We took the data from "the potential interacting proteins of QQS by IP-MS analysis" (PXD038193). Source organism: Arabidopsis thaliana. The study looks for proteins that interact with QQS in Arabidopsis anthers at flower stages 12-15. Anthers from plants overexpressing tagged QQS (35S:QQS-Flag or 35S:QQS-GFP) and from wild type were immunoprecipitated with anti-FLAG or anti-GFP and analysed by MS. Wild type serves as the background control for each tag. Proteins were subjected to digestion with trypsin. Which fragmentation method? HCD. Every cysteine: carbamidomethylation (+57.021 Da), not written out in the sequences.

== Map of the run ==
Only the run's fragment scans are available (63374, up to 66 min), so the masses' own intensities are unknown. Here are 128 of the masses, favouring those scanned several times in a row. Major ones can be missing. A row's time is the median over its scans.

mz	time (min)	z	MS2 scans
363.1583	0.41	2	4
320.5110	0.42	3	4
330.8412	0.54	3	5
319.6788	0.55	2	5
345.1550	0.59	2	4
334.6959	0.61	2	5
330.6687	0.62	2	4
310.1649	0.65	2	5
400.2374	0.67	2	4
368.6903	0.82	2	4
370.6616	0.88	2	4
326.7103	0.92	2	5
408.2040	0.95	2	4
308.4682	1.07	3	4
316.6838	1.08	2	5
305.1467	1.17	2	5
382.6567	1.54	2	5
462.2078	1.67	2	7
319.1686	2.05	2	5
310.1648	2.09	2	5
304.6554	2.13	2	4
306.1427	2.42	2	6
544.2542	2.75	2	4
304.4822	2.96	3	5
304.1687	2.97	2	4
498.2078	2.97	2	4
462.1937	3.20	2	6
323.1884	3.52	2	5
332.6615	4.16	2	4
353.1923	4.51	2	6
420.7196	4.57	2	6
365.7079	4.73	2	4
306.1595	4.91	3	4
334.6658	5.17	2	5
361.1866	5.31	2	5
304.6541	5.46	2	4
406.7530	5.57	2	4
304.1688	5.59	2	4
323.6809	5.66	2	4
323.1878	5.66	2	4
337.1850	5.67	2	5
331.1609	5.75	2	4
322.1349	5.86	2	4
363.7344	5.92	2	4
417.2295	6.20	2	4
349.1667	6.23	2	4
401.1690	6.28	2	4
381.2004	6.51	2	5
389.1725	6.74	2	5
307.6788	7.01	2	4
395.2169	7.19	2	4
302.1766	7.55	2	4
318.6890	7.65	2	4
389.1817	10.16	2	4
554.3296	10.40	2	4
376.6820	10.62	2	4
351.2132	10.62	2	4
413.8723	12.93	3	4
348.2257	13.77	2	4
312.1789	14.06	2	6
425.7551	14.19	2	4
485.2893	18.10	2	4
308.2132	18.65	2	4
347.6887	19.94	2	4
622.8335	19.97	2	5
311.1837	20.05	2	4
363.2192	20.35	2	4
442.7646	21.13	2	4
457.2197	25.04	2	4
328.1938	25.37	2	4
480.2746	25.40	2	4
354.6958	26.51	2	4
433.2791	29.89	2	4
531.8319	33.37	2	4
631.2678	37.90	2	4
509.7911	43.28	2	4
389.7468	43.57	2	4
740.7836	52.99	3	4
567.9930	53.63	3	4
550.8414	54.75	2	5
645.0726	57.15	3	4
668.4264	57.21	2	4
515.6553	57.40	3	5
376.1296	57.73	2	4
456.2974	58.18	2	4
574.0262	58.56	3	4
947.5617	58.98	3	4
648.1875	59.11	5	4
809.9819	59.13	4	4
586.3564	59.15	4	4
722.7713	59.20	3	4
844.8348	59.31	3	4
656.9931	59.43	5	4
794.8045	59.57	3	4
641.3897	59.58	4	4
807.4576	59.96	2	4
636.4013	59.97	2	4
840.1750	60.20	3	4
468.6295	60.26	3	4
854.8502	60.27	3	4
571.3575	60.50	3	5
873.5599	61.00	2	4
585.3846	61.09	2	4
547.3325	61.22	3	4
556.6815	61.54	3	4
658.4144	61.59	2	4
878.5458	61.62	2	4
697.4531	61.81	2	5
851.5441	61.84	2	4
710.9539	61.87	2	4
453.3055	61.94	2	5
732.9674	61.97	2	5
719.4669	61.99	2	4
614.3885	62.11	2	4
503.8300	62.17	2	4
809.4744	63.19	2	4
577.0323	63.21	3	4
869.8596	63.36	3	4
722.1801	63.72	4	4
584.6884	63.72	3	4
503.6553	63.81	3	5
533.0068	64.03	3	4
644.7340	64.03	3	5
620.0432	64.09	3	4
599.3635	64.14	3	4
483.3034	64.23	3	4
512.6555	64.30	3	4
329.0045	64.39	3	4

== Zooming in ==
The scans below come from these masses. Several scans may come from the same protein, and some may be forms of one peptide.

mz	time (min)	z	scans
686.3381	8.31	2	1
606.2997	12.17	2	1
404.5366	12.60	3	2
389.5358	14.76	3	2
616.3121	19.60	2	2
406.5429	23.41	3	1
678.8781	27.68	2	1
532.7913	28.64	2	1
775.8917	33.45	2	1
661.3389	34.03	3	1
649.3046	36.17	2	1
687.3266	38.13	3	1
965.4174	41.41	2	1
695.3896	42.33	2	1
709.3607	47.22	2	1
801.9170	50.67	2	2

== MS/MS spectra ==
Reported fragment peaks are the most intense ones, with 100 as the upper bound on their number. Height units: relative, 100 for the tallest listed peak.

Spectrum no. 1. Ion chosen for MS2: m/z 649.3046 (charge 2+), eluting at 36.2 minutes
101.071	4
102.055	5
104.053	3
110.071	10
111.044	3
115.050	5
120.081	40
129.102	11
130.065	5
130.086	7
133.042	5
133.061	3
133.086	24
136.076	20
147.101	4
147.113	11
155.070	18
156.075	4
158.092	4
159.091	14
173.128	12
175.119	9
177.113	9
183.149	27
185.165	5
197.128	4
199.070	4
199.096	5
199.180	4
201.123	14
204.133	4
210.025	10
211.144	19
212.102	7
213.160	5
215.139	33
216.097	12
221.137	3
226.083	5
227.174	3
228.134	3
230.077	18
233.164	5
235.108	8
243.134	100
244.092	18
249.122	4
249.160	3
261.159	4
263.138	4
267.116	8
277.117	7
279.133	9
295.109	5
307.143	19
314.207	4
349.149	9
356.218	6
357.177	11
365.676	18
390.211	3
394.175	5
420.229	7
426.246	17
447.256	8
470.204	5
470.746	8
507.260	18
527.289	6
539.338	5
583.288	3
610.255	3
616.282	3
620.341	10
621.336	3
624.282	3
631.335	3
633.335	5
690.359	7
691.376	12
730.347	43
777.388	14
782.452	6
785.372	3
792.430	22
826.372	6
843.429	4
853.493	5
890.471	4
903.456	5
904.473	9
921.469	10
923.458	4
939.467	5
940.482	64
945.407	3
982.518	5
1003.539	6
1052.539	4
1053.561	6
Peaks accounted for: 147.113 [y1]; 307.143 [y2]; 420.229 [y3]; 507.260 [y4]; 620.341 [y5]; 691.376 [y6]; 792.430 [y7]; 921.469 [y8]; 115.050 [b2]; 230.077 [b3]; 129.102 [y1-H2O]; 130.086 [y1-NH3]; 903.456 [y8-H2O]; 583.288 [y10-H2O 2+]; 102.055 [immonium E]; 120.081 [immonium F]; 133.042 [immonium C(cam)]
Possible peptides:
  GGDFETALSLCK - highly likely
Apparently also in the isolation window: NELLNEICYK (2+), giving 244.092 [b2]; 357.177 [b3]; 470.204 [y3]; 826.372 [y6]; 1052.539 [y8]

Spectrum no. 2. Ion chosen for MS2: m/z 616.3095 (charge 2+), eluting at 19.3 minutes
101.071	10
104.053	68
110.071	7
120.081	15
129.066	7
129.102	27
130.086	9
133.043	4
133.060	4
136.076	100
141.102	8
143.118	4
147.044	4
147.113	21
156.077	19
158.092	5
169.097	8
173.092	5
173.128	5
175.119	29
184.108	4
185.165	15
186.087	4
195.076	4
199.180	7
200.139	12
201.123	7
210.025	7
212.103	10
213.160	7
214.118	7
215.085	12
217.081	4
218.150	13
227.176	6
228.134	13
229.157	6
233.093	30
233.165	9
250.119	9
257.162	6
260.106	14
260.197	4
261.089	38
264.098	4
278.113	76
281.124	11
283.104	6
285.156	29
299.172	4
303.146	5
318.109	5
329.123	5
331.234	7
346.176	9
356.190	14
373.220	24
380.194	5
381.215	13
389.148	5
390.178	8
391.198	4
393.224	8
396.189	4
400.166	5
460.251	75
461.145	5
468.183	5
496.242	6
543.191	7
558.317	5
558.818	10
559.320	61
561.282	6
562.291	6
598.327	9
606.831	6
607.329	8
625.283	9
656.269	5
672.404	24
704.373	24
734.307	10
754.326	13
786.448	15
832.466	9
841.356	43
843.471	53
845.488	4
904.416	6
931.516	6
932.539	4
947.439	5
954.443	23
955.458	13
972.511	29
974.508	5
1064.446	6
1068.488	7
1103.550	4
Peaks accounted for: 175.119 [y1]; 373.220 [y3]; 460.251 [y4]; 559.320 [y5]; 672.404 [y6]; 786.448 [y7]; 843.471 [y8]; 972.511 [y9]; 1103.550 [y10]; 129.066 [b2]; 260.106 [b3]; 389.148 [b4]; 158.092 [y1-NH3]; 356.190 [y3-NH3]; 543.191 [b6-NH3]; 656.269 [b7-NH3]; 101.071 [a2]; 285.156 [GNL internal]; 104.053 [immonium M]
Possible peptides:
  GAMEGNLVSPTR - almost certain
Apparently also in the isolation window: YNISEEDYAK (2+), giving 147.113 [y1]; 218.150 [y2]; 278.113 [b2]; 381.215 [y3]; 391.198 [b3]; 496.242 [y4]; 625.283 [y5]; 754.326 [y6]; 841.356 [y7]; 954.443 [y8]; 1068.488 [y9]

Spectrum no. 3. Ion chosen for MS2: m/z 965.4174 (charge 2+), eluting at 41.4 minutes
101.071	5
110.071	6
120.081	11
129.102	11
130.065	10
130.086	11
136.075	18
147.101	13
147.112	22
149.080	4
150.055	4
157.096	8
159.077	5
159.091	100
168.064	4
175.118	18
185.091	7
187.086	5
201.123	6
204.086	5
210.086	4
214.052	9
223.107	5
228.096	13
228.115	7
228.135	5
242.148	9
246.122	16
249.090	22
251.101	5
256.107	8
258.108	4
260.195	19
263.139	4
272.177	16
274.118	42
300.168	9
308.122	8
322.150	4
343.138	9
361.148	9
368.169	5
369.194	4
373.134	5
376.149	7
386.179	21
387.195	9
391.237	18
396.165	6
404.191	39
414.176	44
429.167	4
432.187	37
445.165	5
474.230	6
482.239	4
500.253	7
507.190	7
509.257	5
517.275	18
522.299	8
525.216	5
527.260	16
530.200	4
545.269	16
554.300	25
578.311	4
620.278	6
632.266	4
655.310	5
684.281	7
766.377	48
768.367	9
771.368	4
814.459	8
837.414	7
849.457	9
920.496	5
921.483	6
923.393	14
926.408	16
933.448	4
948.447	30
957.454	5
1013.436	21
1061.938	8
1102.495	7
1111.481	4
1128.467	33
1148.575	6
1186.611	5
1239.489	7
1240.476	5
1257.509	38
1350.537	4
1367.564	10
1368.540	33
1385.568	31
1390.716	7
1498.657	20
Peaks accounted for: 147.112 [y1]; 260.195 [y2]; 391.237 [y3]; 554.300 [y4]; 766.377 [y6]; 926.408 [y7]; 1013.436 [y8]; 1128.467 [y9]; 1257.509 [y10]; 1385.568 [y11]; 1498.657 [y12]; 159.077 [b2]; 432.187 [b4]; 545.269 [b5]; 129.102 [y1-H2O]; 130.086 [y1-NH3]; 1239.489 [y10-H2O]; 1240.476 [y10-NH3]; 1367.564 [y11-H2O]; 1368.540 [y11-NH3]; 684.281 [y11-H2O 2+]; 228.096 [b3-H2O]; 414.176 [b4-H2O]; 527.260 [b5-H2O]; 655.310 [b6-H2O]; 404.191 [a4]; 517.275 [a5]; 242.148 [IQ internal]; 246.122 [SW-CO internal]; 256.107 [SW-H2O internal]; 258.108 [QE internal]; 272.177 [WI-CO internal]; 274.118 [SW internal]; 300.168 [WI internal]; 343.138 [SSW-H2O internal]; 361.148 [SSW internal]; 373.134 [QED internal]; 376.149 [PDY internal]; 474.230 [SSWI internal]; 507.190 [PDYM internal]; 620.278 [PDYML internal]; 101.071 [immonium Q]; 136.075 [immonium Y]; 159.091 [immonium W]
Possible peptides:
  ASSWIQEDSCPDYMLK - almost certain

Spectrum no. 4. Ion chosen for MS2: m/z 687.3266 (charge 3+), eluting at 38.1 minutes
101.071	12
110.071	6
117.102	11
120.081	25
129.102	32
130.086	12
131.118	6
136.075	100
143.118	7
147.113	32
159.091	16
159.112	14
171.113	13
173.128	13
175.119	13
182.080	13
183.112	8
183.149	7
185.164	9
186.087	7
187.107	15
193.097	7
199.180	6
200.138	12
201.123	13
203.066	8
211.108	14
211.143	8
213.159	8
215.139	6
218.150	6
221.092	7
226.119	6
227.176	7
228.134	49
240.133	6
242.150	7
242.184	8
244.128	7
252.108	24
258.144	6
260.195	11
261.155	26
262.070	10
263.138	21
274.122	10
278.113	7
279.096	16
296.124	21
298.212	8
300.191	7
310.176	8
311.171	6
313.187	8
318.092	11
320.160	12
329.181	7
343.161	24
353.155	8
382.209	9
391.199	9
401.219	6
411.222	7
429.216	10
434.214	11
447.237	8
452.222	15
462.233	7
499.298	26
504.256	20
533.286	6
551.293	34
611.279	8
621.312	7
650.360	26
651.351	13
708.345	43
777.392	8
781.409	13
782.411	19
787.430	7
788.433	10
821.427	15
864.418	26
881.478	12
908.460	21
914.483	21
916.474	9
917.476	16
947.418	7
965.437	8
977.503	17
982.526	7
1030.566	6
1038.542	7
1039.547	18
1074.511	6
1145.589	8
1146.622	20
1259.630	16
Peaks accounted for: 147.113 [y1]; 261.155 [y2]; 447.237 [y3]; 504.256 [y4]; 708.345 [y6]; 821.427 [y7]; 411.222 [y7 2+]; 908.460 [y8]; 252.108 [b2]; 353.155 [b3]; 452.222 [b4]; 551.293 [b5]; 650.360 [b6]; 129.102 [y1-H2O]; 130.086 [y1-NH3]; 244.128 [y2-NH3]; 434.214 [b4-H2O]; 533.286 [b5-H2O]; 611.279 [b12-H2O 2+]; 240.133 [SLG-H2O internal]; 258.144 [SLG internal]; 298.212 [VVV internal]; 300.191 [TVV internal]; 311.171 [QSL-H2O internal]; 318.092 [SDD internal]; 329.181 [QSL internal]; 101.071 [immonium Q]; 110.071 [immonium H]; 120.081 [immonium F]; 159.091 [immonium W]
Possible peptides:
  NHTVVVSDDGQSLGFGWNK - highly likely

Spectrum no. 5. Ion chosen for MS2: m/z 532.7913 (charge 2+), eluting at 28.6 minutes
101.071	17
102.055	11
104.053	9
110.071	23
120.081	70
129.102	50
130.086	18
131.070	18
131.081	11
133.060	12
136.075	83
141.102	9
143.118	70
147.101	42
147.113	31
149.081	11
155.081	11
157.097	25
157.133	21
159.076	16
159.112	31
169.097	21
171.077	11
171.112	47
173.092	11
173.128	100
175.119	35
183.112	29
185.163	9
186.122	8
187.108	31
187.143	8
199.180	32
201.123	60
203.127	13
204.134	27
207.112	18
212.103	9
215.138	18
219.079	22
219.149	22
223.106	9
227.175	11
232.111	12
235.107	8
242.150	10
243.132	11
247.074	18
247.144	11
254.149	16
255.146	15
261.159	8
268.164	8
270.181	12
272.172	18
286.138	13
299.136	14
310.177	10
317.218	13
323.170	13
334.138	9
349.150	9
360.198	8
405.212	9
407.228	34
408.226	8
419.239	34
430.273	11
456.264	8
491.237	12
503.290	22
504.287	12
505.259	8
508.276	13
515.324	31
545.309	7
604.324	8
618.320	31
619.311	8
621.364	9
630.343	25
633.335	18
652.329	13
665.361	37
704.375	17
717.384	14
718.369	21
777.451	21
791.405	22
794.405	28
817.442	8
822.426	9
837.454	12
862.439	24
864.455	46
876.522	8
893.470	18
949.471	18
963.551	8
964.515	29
Peaks accounted for: 175.119 [y1]; 503.290 [y5]; 618.320 [y6]; 717.384 [y7]; 864.455 [y8]; 201.123 [b2]; 633.335 [b6]; 183.112 [b2-H2O]; 173.128 [a2]; 286.138 [VDA internal]; 120.081 [immonium F]
Possible peptides:
  TVFVDAVTGR - highly likely
Apparently also in the isolation window: VGLEGYQIGK (2+), giving 147.113 [y1]; 157.097 [b2]; 204.134 [y2]; 270.181 [b3]; 317.218 [y3]; 619.311 [b6]; 665.361 [y6]; 794.405 [y7]

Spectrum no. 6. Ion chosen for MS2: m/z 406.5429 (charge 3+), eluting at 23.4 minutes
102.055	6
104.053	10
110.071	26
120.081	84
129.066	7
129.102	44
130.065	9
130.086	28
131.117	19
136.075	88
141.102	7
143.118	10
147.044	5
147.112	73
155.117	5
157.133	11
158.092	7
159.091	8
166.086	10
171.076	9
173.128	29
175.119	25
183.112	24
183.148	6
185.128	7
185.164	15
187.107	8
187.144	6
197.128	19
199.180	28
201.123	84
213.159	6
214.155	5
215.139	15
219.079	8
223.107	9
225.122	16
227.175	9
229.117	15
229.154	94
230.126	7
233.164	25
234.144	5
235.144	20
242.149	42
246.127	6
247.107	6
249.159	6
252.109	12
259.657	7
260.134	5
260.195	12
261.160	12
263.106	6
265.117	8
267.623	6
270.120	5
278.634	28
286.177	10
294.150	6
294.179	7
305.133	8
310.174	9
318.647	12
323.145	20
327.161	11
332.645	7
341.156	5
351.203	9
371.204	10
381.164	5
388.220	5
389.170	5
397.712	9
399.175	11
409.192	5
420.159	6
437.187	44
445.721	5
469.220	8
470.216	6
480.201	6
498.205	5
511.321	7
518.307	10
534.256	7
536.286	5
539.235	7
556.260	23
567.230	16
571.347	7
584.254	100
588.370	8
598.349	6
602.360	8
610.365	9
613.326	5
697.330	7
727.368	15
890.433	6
Peaks accounted for: 147.112 [y1]; 234.144 [y2]; 371.204 [y3]; 613.326 [y5]; 727.368 [y6]; 890.433 [y7]; 445.721 [y7 2+]; 229.117 [b2]; 129.102 [y1-H2O]; 130.086 [y1-NH3]; 310.174 [b3-H2O]; 201.123 [a2]; 102.055 [immonium E]; 110.071 [immonium H]; 136.075 [immonium Y]
Possible peptides:
  DLVYNELHSK - almost certain

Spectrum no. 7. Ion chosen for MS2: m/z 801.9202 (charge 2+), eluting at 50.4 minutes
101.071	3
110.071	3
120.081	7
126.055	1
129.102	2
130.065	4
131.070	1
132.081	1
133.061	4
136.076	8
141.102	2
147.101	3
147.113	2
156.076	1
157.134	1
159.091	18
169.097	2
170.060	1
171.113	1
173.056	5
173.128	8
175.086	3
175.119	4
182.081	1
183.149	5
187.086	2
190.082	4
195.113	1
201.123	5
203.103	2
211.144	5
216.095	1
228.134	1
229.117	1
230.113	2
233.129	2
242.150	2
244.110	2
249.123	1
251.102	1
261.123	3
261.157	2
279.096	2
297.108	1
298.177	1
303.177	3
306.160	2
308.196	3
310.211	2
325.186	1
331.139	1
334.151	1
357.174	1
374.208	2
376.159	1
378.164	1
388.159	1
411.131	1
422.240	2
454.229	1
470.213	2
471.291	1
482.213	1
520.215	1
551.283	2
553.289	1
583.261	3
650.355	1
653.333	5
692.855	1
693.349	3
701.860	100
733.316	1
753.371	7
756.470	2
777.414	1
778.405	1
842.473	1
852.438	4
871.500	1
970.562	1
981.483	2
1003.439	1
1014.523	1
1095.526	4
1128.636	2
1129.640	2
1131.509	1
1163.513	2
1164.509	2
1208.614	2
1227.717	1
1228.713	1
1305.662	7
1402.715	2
Peaks accounted for: 175.119 [y1]; 482.213 [y3]; 583.261 [y4]; 753.371 [y6]; 852.438 [y7]; 981.483 [y8]; 1095.526 [y9]; 1208.614 [y10]; 1305.662 [y11]; 653.333 [y11 2+]; 1402.715 [y12]; 701.860 [y12 2+]; 201.123 [b2]; 298.177 [b3]; 692.855 [y12-H2O 2+]; 693.349 [y12-NH3 2+]; 173.128 [a2]; 171.113 [GL internal]; 183.149 [LP-CO internal]; 195.113 [PP internal]; 211.144 [LP internal]; 228.134 [LN internal]; 229.117 [EV internal]; 308.196 [LPP internal]; 325.186 [PLN internal]; 357.174 [LNE internal]; 422.240 [PPLN internal]; 454.229 [PLNE internal]; 551.283 [PPLNE internal]; 650.355 [PPLNEV internal]; 120.081 [immonium F]
Possible peptides:
  SLPPLNEVGLTCFR - almost certain

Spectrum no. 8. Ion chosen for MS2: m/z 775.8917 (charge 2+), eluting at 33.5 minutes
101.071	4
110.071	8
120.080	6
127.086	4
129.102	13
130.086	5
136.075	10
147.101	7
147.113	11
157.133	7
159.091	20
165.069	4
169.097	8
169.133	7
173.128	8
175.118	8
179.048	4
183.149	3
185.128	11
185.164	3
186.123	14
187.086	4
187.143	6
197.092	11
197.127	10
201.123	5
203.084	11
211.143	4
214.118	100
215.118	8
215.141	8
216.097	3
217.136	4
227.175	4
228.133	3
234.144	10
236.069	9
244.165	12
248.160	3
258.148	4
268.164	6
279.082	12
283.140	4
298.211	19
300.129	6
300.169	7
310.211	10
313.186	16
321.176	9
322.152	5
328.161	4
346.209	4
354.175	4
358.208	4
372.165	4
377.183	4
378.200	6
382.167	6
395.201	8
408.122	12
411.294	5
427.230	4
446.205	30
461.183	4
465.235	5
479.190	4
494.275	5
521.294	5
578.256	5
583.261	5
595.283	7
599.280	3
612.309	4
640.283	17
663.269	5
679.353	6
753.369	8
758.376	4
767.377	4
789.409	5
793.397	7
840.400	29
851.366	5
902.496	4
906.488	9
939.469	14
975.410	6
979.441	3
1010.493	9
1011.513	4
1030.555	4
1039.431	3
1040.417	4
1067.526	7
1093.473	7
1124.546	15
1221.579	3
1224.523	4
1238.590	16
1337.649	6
Peaks accounted for: 179.048 [y1]; 236.069 [y2]; 446.205 [y4]; 583.261 [y5]; 640.283 [y6]; 753.369 [y7]; 840.400 [y8]; 939.469 [y9]; 1067.526 [y11]; 1124.546 [y12]; 1238.590 [y13]; 1337.649 [y14]; 214.118 [b2]; 313.186 [b3]; 427.230 [b4]; 612.309 [b7]; 197.092 [b2-NH3]; 595.283 [b7-NH3]; 186.123 [a2]; 767.377 [precursor-NH3 2+]; 173.128 [SL-CO internal]; 183.149 [PL-CO internal]; 201.123 [SL internal]; 211.143 [PL internal]; 228.133 [GAV internal]; 268.164 [PLG internal]; 300.129 [NGGA internal]; 328.161 [NVN internal]; 395.201 [SLGH internal]; 110.071 [immonium H]
Possible peptides:
  VNVNGGAVSLGHPLGC - almost certain

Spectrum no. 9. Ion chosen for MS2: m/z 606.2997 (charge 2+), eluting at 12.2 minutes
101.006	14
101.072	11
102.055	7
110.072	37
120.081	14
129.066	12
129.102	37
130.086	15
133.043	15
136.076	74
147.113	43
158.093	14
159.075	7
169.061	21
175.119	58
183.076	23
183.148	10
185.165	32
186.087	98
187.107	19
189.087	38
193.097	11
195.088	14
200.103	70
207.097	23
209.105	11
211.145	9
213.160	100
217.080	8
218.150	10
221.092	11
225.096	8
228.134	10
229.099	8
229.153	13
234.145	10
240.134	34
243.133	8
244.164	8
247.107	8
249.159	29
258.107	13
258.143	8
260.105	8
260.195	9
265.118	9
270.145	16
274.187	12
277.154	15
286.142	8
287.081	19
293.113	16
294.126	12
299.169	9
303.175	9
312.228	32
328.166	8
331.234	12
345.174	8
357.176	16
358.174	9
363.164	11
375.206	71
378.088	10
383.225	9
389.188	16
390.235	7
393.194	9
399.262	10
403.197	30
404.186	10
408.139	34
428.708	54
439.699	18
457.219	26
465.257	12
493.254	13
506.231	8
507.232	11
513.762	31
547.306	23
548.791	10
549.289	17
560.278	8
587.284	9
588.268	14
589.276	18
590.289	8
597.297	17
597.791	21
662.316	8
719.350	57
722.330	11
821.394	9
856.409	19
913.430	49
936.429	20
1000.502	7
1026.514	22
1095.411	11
Peaks accounted for: 175.119 [y1]; 303.175 [y2]; 547.306 [y4]; 719.350 [y6]; 856.409 [y7]; 428.708 [y7 2+]; 913.430 [y8]; 457.219 [y8 2+]; 1026.514 [y9]; 513.762 [y9 2+]; 186.087 [b2]; 299.169 [b3]; 493.254 [b5]; 169.061 [b2-NH3]; 158.093 [a2]; 465.257 [a5]; 597.297 [precursor-H2O 2+]; 597.791 [precursor-NH3 2+]; 101.072 [immonium Q]; 110.072 [immonium H]
Possible peptides:
  GQLGHGDMIQR - almost certain

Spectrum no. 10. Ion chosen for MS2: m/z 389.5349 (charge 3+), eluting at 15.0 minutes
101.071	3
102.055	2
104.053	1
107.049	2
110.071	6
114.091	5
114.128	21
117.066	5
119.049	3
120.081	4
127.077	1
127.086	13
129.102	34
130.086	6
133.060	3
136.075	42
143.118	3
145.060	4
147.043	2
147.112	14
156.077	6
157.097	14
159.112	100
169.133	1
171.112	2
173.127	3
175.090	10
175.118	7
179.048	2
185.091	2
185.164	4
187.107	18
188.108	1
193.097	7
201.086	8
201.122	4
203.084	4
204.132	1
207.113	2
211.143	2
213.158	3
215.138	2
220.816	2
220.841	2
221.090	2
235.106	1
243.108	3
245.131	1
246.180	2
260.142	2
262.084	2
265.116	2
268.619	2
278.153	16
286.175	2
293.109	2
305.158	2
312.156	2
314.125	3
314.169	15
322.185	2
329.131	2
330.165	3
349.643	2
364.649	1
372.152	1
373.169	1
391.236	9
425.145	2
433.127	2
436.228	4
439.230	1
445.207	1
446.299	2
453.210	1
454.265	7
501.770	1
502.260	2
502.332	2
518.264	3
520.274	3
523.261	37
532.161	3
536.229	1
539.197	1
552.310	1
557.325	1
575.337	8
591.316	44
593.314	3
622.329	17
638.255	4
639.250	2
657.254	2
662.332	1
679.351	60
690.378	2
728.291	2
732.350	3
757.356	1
Peaks accounted for: none
Possible peptides: unknown

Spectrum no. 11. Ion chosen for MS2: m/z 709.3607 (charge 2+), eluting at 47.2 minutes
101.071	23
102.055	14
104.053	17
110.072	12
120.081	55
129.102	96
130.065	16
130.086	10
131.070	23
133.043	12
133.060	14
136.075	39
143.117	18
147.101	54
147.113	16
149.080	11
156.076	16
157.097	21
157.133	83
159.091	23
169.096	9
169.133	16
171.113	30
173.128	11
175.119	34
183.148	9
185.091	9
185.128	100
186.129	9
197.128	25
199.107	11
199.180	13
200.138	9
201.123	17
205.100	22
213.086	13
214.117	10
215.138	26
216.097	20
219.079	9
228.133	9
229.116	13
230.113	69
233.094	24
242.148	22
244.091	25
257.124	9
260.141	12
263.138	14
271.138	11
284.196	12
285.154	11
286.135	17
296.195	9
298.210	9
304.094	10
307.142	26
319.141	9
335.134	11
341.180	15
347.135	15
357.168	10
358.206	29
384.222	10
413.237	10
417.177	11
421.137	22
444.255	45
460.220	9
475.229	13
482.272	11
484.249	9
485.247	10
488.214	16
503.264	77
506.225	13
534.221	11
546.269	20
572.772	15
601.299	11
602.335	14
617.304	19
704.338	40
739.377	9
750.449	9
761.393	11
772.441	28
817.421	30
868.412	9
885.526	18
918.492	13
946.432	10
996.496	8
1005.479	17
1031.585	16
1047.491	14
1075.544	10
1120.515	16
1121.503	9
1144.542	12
Peaks accounted for: 133.060 [y1]; 230.113 [y2]; 358.206 [y3]; 546.269 [y5]; 617.304 [y6]; 704.338 [y7]; 817.421 [y8]; 1005.479 [y10]; 1120.515 [y11]; 185.128 [b2]; 298.210 [b3]; 413.237 [b4]; 601.299 [b6]; 213.086 [y2-NH3]; 341.180 [y3-NH3]; 157.133 [a2]; 216.097 [SAG internal]; 304.094 [DGM internal]; 347.135 [SAGM internal]; 417.177 [LDGM internal]; 104.053 [immonium M]
Possible peptides:
  ALLDGMLSAGMKPN - almost certain

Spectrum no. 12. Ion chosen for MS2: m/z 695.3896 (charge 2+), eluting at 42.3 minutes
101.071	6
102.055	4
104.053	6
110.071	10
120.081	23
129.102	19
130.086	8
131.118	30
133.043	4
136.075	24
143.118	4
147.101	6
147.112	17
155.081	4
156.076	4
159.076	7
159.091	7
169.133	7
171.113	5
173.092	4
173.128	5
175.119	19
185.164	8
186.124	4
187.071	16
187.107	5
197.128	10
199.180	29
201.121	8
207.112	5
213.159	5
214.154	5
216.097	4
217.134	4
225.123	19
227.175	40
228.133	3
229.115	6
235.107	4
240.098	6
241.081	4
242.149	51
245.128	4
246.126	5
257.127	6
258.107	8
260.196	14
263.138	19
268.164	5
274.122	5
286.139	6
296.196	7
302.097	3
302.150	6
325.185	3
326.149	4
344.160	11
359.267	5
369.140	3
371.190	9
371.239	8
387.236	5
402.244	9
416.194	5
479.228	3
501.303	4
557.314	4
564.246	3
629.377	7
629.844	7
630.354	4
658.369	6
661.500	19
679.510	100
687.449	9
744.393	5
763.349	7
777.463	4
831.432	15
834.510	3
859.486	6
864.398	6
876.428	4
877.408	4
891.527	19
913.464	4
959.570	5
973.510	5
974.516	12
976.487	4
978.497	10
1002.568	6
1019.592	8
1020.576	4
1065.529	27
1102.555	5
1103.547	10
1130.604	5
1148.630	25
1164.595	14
Peaks accounted for: 147.112 [y1]; 260.196 [y2]; 359.267 [y3]; 687.449 [y6]; 834.510 [y7]; 891.527 [y8]; 1019.592 [y9]; 1148.630 [y10]; 242.149 [b2]; 371.190 [b3]; 129.102 [y1-H2O]; 130.086 [y1-NH3]; 1002.568 [y9-NH3]; 629.844 [y11-H2O 2+]; 225.123 [b2-NH3]; 214.154 [a2]; 101.071 [immonium Q]; 102.055 [immonium E]; 120.081 [immonium F]
Possible peptides:
  LQEQGFTNLVLK - almost certain

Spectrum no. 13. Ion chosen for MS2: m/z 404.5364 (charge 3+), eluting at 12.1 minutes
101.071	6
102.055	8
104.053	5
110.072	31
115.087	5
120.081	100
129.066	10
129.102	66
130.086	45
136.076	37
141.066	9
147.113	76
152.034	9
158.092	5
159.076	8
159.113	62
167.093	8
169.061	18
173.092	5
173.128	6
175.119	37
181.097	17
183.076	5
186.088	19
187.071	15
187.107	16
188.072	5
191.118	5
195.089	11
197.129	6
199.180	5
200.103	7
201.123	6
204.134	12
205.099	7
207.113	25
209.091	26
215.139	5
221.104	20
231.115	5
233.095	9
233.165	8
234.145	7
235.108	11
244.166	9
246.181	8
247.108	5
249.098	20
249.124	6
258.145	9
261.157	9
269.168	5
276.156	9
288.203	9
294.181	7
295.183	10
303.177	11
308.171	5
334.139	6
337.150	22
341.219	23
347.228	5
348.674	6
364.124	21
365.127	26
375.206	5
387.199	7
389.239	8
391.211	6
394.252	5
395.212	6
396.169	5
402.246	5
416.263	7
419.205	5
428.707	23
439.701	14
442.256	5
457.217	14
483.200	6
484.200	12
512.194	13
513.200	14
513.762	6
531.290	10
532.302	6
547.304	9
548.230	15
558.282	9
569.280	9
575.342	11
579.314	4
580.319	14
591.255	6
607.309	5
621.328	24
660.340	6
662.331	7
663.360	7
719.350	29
Same neutral mass as scan 9, at another charge and at about the same time. Shared peaks include that scan's b2, y1, y2, y4, y6, y7 2+, y8 2+ and y9 2+.
Peaks accounted for: 175.119 [y1]; 303.177 [y2]; 416.263 [y3]; 547.304 [y4]; 662.331 [y5]; 719.350 [y6]; 428.707 [y7 2+]; 457.217 [y8 2+]; 513.762 [y9 2+]; 186.088 [b2]; 569.280 [y10-NH3 2+]; 169.061 [b2-NH3]; 158.092 [a2]; 101.071 [immonium Q]; 104.053 [immonium M]; 110.072 [immonium H]
Possible peptides:
  GQLGHGDMIQR - almost certain

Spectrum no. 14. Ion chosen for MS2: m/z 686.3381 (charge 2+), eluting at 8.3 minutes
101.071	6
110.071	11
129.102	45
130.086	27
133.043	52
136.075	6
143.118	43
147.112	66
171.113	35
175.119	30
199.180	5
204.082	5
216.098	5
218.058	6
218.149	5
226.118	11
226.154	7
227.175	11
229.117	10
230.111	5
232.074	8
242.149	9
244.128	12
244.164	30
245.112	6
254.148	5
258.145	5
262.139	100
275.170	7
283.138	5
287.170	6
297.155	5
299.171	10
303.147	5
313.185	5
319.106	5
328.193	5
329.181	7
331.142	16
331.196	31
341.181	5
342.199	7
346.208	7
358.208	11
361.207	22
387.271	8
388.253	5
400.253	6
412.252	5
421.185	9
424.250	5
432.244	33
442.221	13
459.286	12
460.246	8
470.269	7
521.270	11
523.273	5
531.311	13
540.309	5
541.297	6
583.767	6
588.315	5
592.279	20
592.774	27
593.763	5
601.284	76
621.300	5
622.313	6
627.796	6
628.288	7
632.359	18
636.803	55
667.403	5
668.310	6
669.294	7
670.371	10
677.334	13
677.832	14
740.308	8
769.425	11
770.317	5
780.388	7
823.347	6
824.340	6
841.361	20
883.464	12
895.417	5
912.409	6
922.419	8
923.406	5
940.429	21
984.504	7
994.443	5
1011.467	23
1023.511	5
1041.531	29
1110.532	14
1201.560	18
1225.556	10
Peaks accounted for: 147.112 [y1]; 262.139 [y2]; 361.207 [y3]; 432.244 [y4]; 531.311 [y5]; 632.359 [y6]; 769.425 [y7]; 883.464 [y8]; 984.504 [y9]; 1041.531 [y10]; 521.270 [y10 2+]; 1201.560 [y11]; 601.284 [y11 2+]; 636.803 [y12 2+]; 171.113 [b2]; 331.142 [b3]; 740.308 [b7]; 841.361 [b8]; 421.185 [b8 2+]; 940.429 [b9]; 1011.467 [b10]; 1110.532 [b11]; 1225.556 [b12]; 129.102 [y1-H2O]; 130.086 [y1-NH3]; 244.128 [y2-H2O]; 245.112 [y2-NH3]; 1023.511 [y10-H2O]; 592.279 [y11-H2O 2+]; 592.774 [y11-NH3 2+]; 627.796 [y12-H2O 2+]; 628.288 [y12-NH3 2+]; 823.347 [b8-H2O]; 824.340 [b8-NH3]; 922.419 [b9-H2O]; 923.406 [b9-NH3]; 994.443 [b10-NH3]; 143.118 [a2]; 303.147 [a3]; 677.334 [precursor-H2O 2+]; 216.098 [TN internal]; 218.058 [CG internal]; 232.074 [AC internal]; 319.106 [CGT internal]; 110.071 [immonium H]; 133.043 [immonium C(cam)]; 677.832 [precursor-H2O 2+ 13C]
Possible peptides:
  VACGTNHTVAVDK - almost certain

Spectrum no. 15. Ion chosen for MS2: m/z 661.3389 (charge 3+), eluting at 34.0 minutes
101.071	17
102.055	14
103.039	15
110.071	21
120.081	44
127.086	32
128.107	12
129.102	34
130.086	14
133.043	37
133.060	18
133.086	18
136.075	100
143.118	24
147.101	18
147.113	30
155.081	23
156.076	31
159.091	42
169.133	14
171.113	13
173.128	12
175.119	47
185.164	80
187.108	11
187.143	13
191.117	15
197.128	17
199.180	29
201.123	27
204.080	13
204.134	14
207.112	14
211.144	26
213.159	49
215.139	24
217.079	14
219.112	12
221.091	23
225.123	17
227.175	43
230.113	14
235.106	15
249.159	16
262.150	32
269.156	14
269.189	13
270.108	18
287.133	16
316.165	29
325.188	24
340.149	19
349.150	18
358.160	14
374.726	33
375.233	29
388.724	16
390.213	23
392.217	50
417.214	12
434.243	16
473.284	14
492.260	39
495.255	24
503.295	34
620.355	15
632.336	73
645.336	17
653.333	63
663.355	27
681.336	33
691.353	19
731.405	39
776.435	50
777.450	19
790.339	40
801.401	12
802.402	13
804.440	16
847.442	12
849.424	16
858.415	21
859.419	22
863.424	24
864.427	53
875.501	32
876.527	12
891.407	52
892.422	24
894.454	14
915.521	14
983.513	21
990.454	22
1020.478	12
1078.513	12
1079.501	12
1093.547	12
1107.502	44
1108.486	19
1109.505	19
Peaks accounted for: 175.119 [y1]; 262.150 [y2]; 375.233 [y3]; 503.295 [y4]; 632.336 [y5]; 731.405 [y6]; 1020.478 [y8]; 1107.502 [y9]; 213.159 [b2]; 663.355 [b6]; 776.435 [b7]; 388.724 [b7 2+]; 875.501 [b8]; 185.164 [a2]; 101.071 [immonium Q]; 102.055 [immonium E]; 110.071 [immonium H]; 133.043 [immonium C(cam)]
Possible peptides:
  VLGHQQLVSECVEQLSR - highly likely

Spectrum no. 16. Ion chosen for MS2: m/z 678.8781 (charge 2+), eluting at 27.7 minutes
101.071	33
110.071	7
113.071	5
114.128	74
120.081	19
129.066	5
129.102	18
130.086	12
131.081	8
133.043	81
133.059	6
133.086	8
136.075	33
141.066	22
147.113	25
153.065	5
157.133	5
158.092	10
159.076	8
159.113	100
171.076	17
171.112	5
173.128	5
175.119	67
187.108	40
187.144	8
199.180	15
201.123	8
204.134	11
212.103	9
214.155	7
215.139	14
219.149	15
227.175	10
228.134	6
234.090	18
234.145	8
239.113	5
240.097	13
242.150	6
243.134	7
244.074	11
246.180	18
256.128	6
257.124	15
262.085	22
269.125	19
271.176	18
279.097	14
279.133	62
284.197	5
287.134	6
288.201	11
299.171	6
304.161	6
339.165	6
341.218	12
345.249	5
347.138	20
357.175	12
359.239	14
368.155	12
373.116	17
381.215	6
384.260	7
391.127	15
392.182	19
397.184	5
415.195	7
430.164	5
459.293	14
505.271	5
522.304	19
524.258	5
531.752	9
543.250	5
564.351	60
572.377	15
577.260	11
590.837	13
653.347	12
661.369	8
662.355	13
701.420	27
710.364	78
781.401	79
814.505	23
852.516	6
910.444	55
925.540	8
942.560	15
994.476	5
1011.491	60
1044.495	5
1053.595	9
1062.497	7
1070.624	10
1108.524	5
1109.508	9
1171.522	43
Peaks accounted for: 147.113 [y1]; 246.180 [y2]; 345.249 [y3]; 459.293 [y4]; 572.377 [y5]; 701.420 [y6]; 814.505 [y7]; 942.560 [y8]; 1070.624 [y9]; 159.076 [b2]; 287.134 [b3]; 415.195 [b4]; 543.250 [b5]; 129.102 [y1-H2O]; 130.086 [y1-NH3]; 925.540 [y8-NH3]; 1053.595 [y9-NH3]; 590.837 [y10-H2O 2+]; 141.066 [b2-H2O]; 269.125 [b3-H2O]; 397.184 [b4-H2O]; 131.081 [a2]; 101.071 [immonium Q]
Possible peptides:
  GTQQQIELNVVK - almost certain
Apparently also in the isolation window: SVCTEAGMYAIR (2+), giving 175.119 [y1]; 187.108 [b2]; 288.201 [y2]; 347.138 [b3]; 359.239 [y3]; 522.304 [y4]; 653.347 [y5]; 710.364 [y6]; 781.401 [y7]; 910.444 [y8]; 1011.491 [y9]; 1171.522 [y10]

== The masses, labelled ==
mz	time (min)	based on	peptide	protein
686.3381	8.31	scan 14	VACGTNHTVAVDK	Regulator of chromosome condensation (RCC1) family protein (F4HQZ1)
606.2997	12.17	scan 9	GQLGHGDMIQR	Regulator of chromosome condensation (RCC1) family protein (F4HQZ1)
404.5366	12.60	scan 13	GQLGHGDMIQR	Regulator of chromosome condensation (RCC1) family protein (F4HQZ1)
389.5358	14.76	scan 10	unassigned	-
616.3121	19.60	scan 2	GAMEGNLVSPTR	Regulator of chromosome condensation (RCC1) family protein (F4HQZ1)
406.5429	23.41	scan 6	DLVYNELHSK	CUL1
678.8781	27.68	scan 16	GTQQQIELNVVK	SYNC1
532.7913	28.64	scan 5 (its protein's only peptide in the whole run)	TVFVDAVTGR	4CLL2 (rests on one peptide)
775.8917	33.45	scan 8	VNVNGGAVSLGHPLGC	ACCT2
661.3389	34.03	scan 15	VLGHQQLVSECVEQLSR	CUL1
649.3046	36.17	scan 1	GGDFETALSLCK	PPR336
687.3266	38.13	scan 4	NHTVVVSDDGQSLGFGWNK	Regulator of chromosome condensation (RCC1) family protein (F4HQZ1)
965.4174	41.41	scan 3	ASSWIQEDSCPDYMLK	CUL1
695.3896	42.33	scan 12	LQEQGFTNLVLK	GER1
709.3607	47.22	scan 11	ALLDGMLSAGMKPN	PPR336
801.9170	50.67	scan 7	SLPPLNEVGLTCFR	CUL1

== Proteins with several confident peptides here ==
- Scans 1 and 11: 2 peptides of Small ribosomal subunit protein mS86 (rPPR1) (PPR336, Q8LE47). These scans cover residues 278-291 and 340-351 of its 408 residues.
- Scans 2, 4, 9, 13 and 14: 4 peptides of Regulator of chromosome condensation (RCC1) family protein (At1g19880, F4HQZ1). These scans cover residues 38-49, 88-98, 120-138 and 240-252 of its 538 residues.
- Scans 3, 6, 7 and 15: 4 peptides of Cullin-1 (CUL1, Q94AH6). These scans cover residues 124-147, 208-223 and 686-702 of its 738 residues.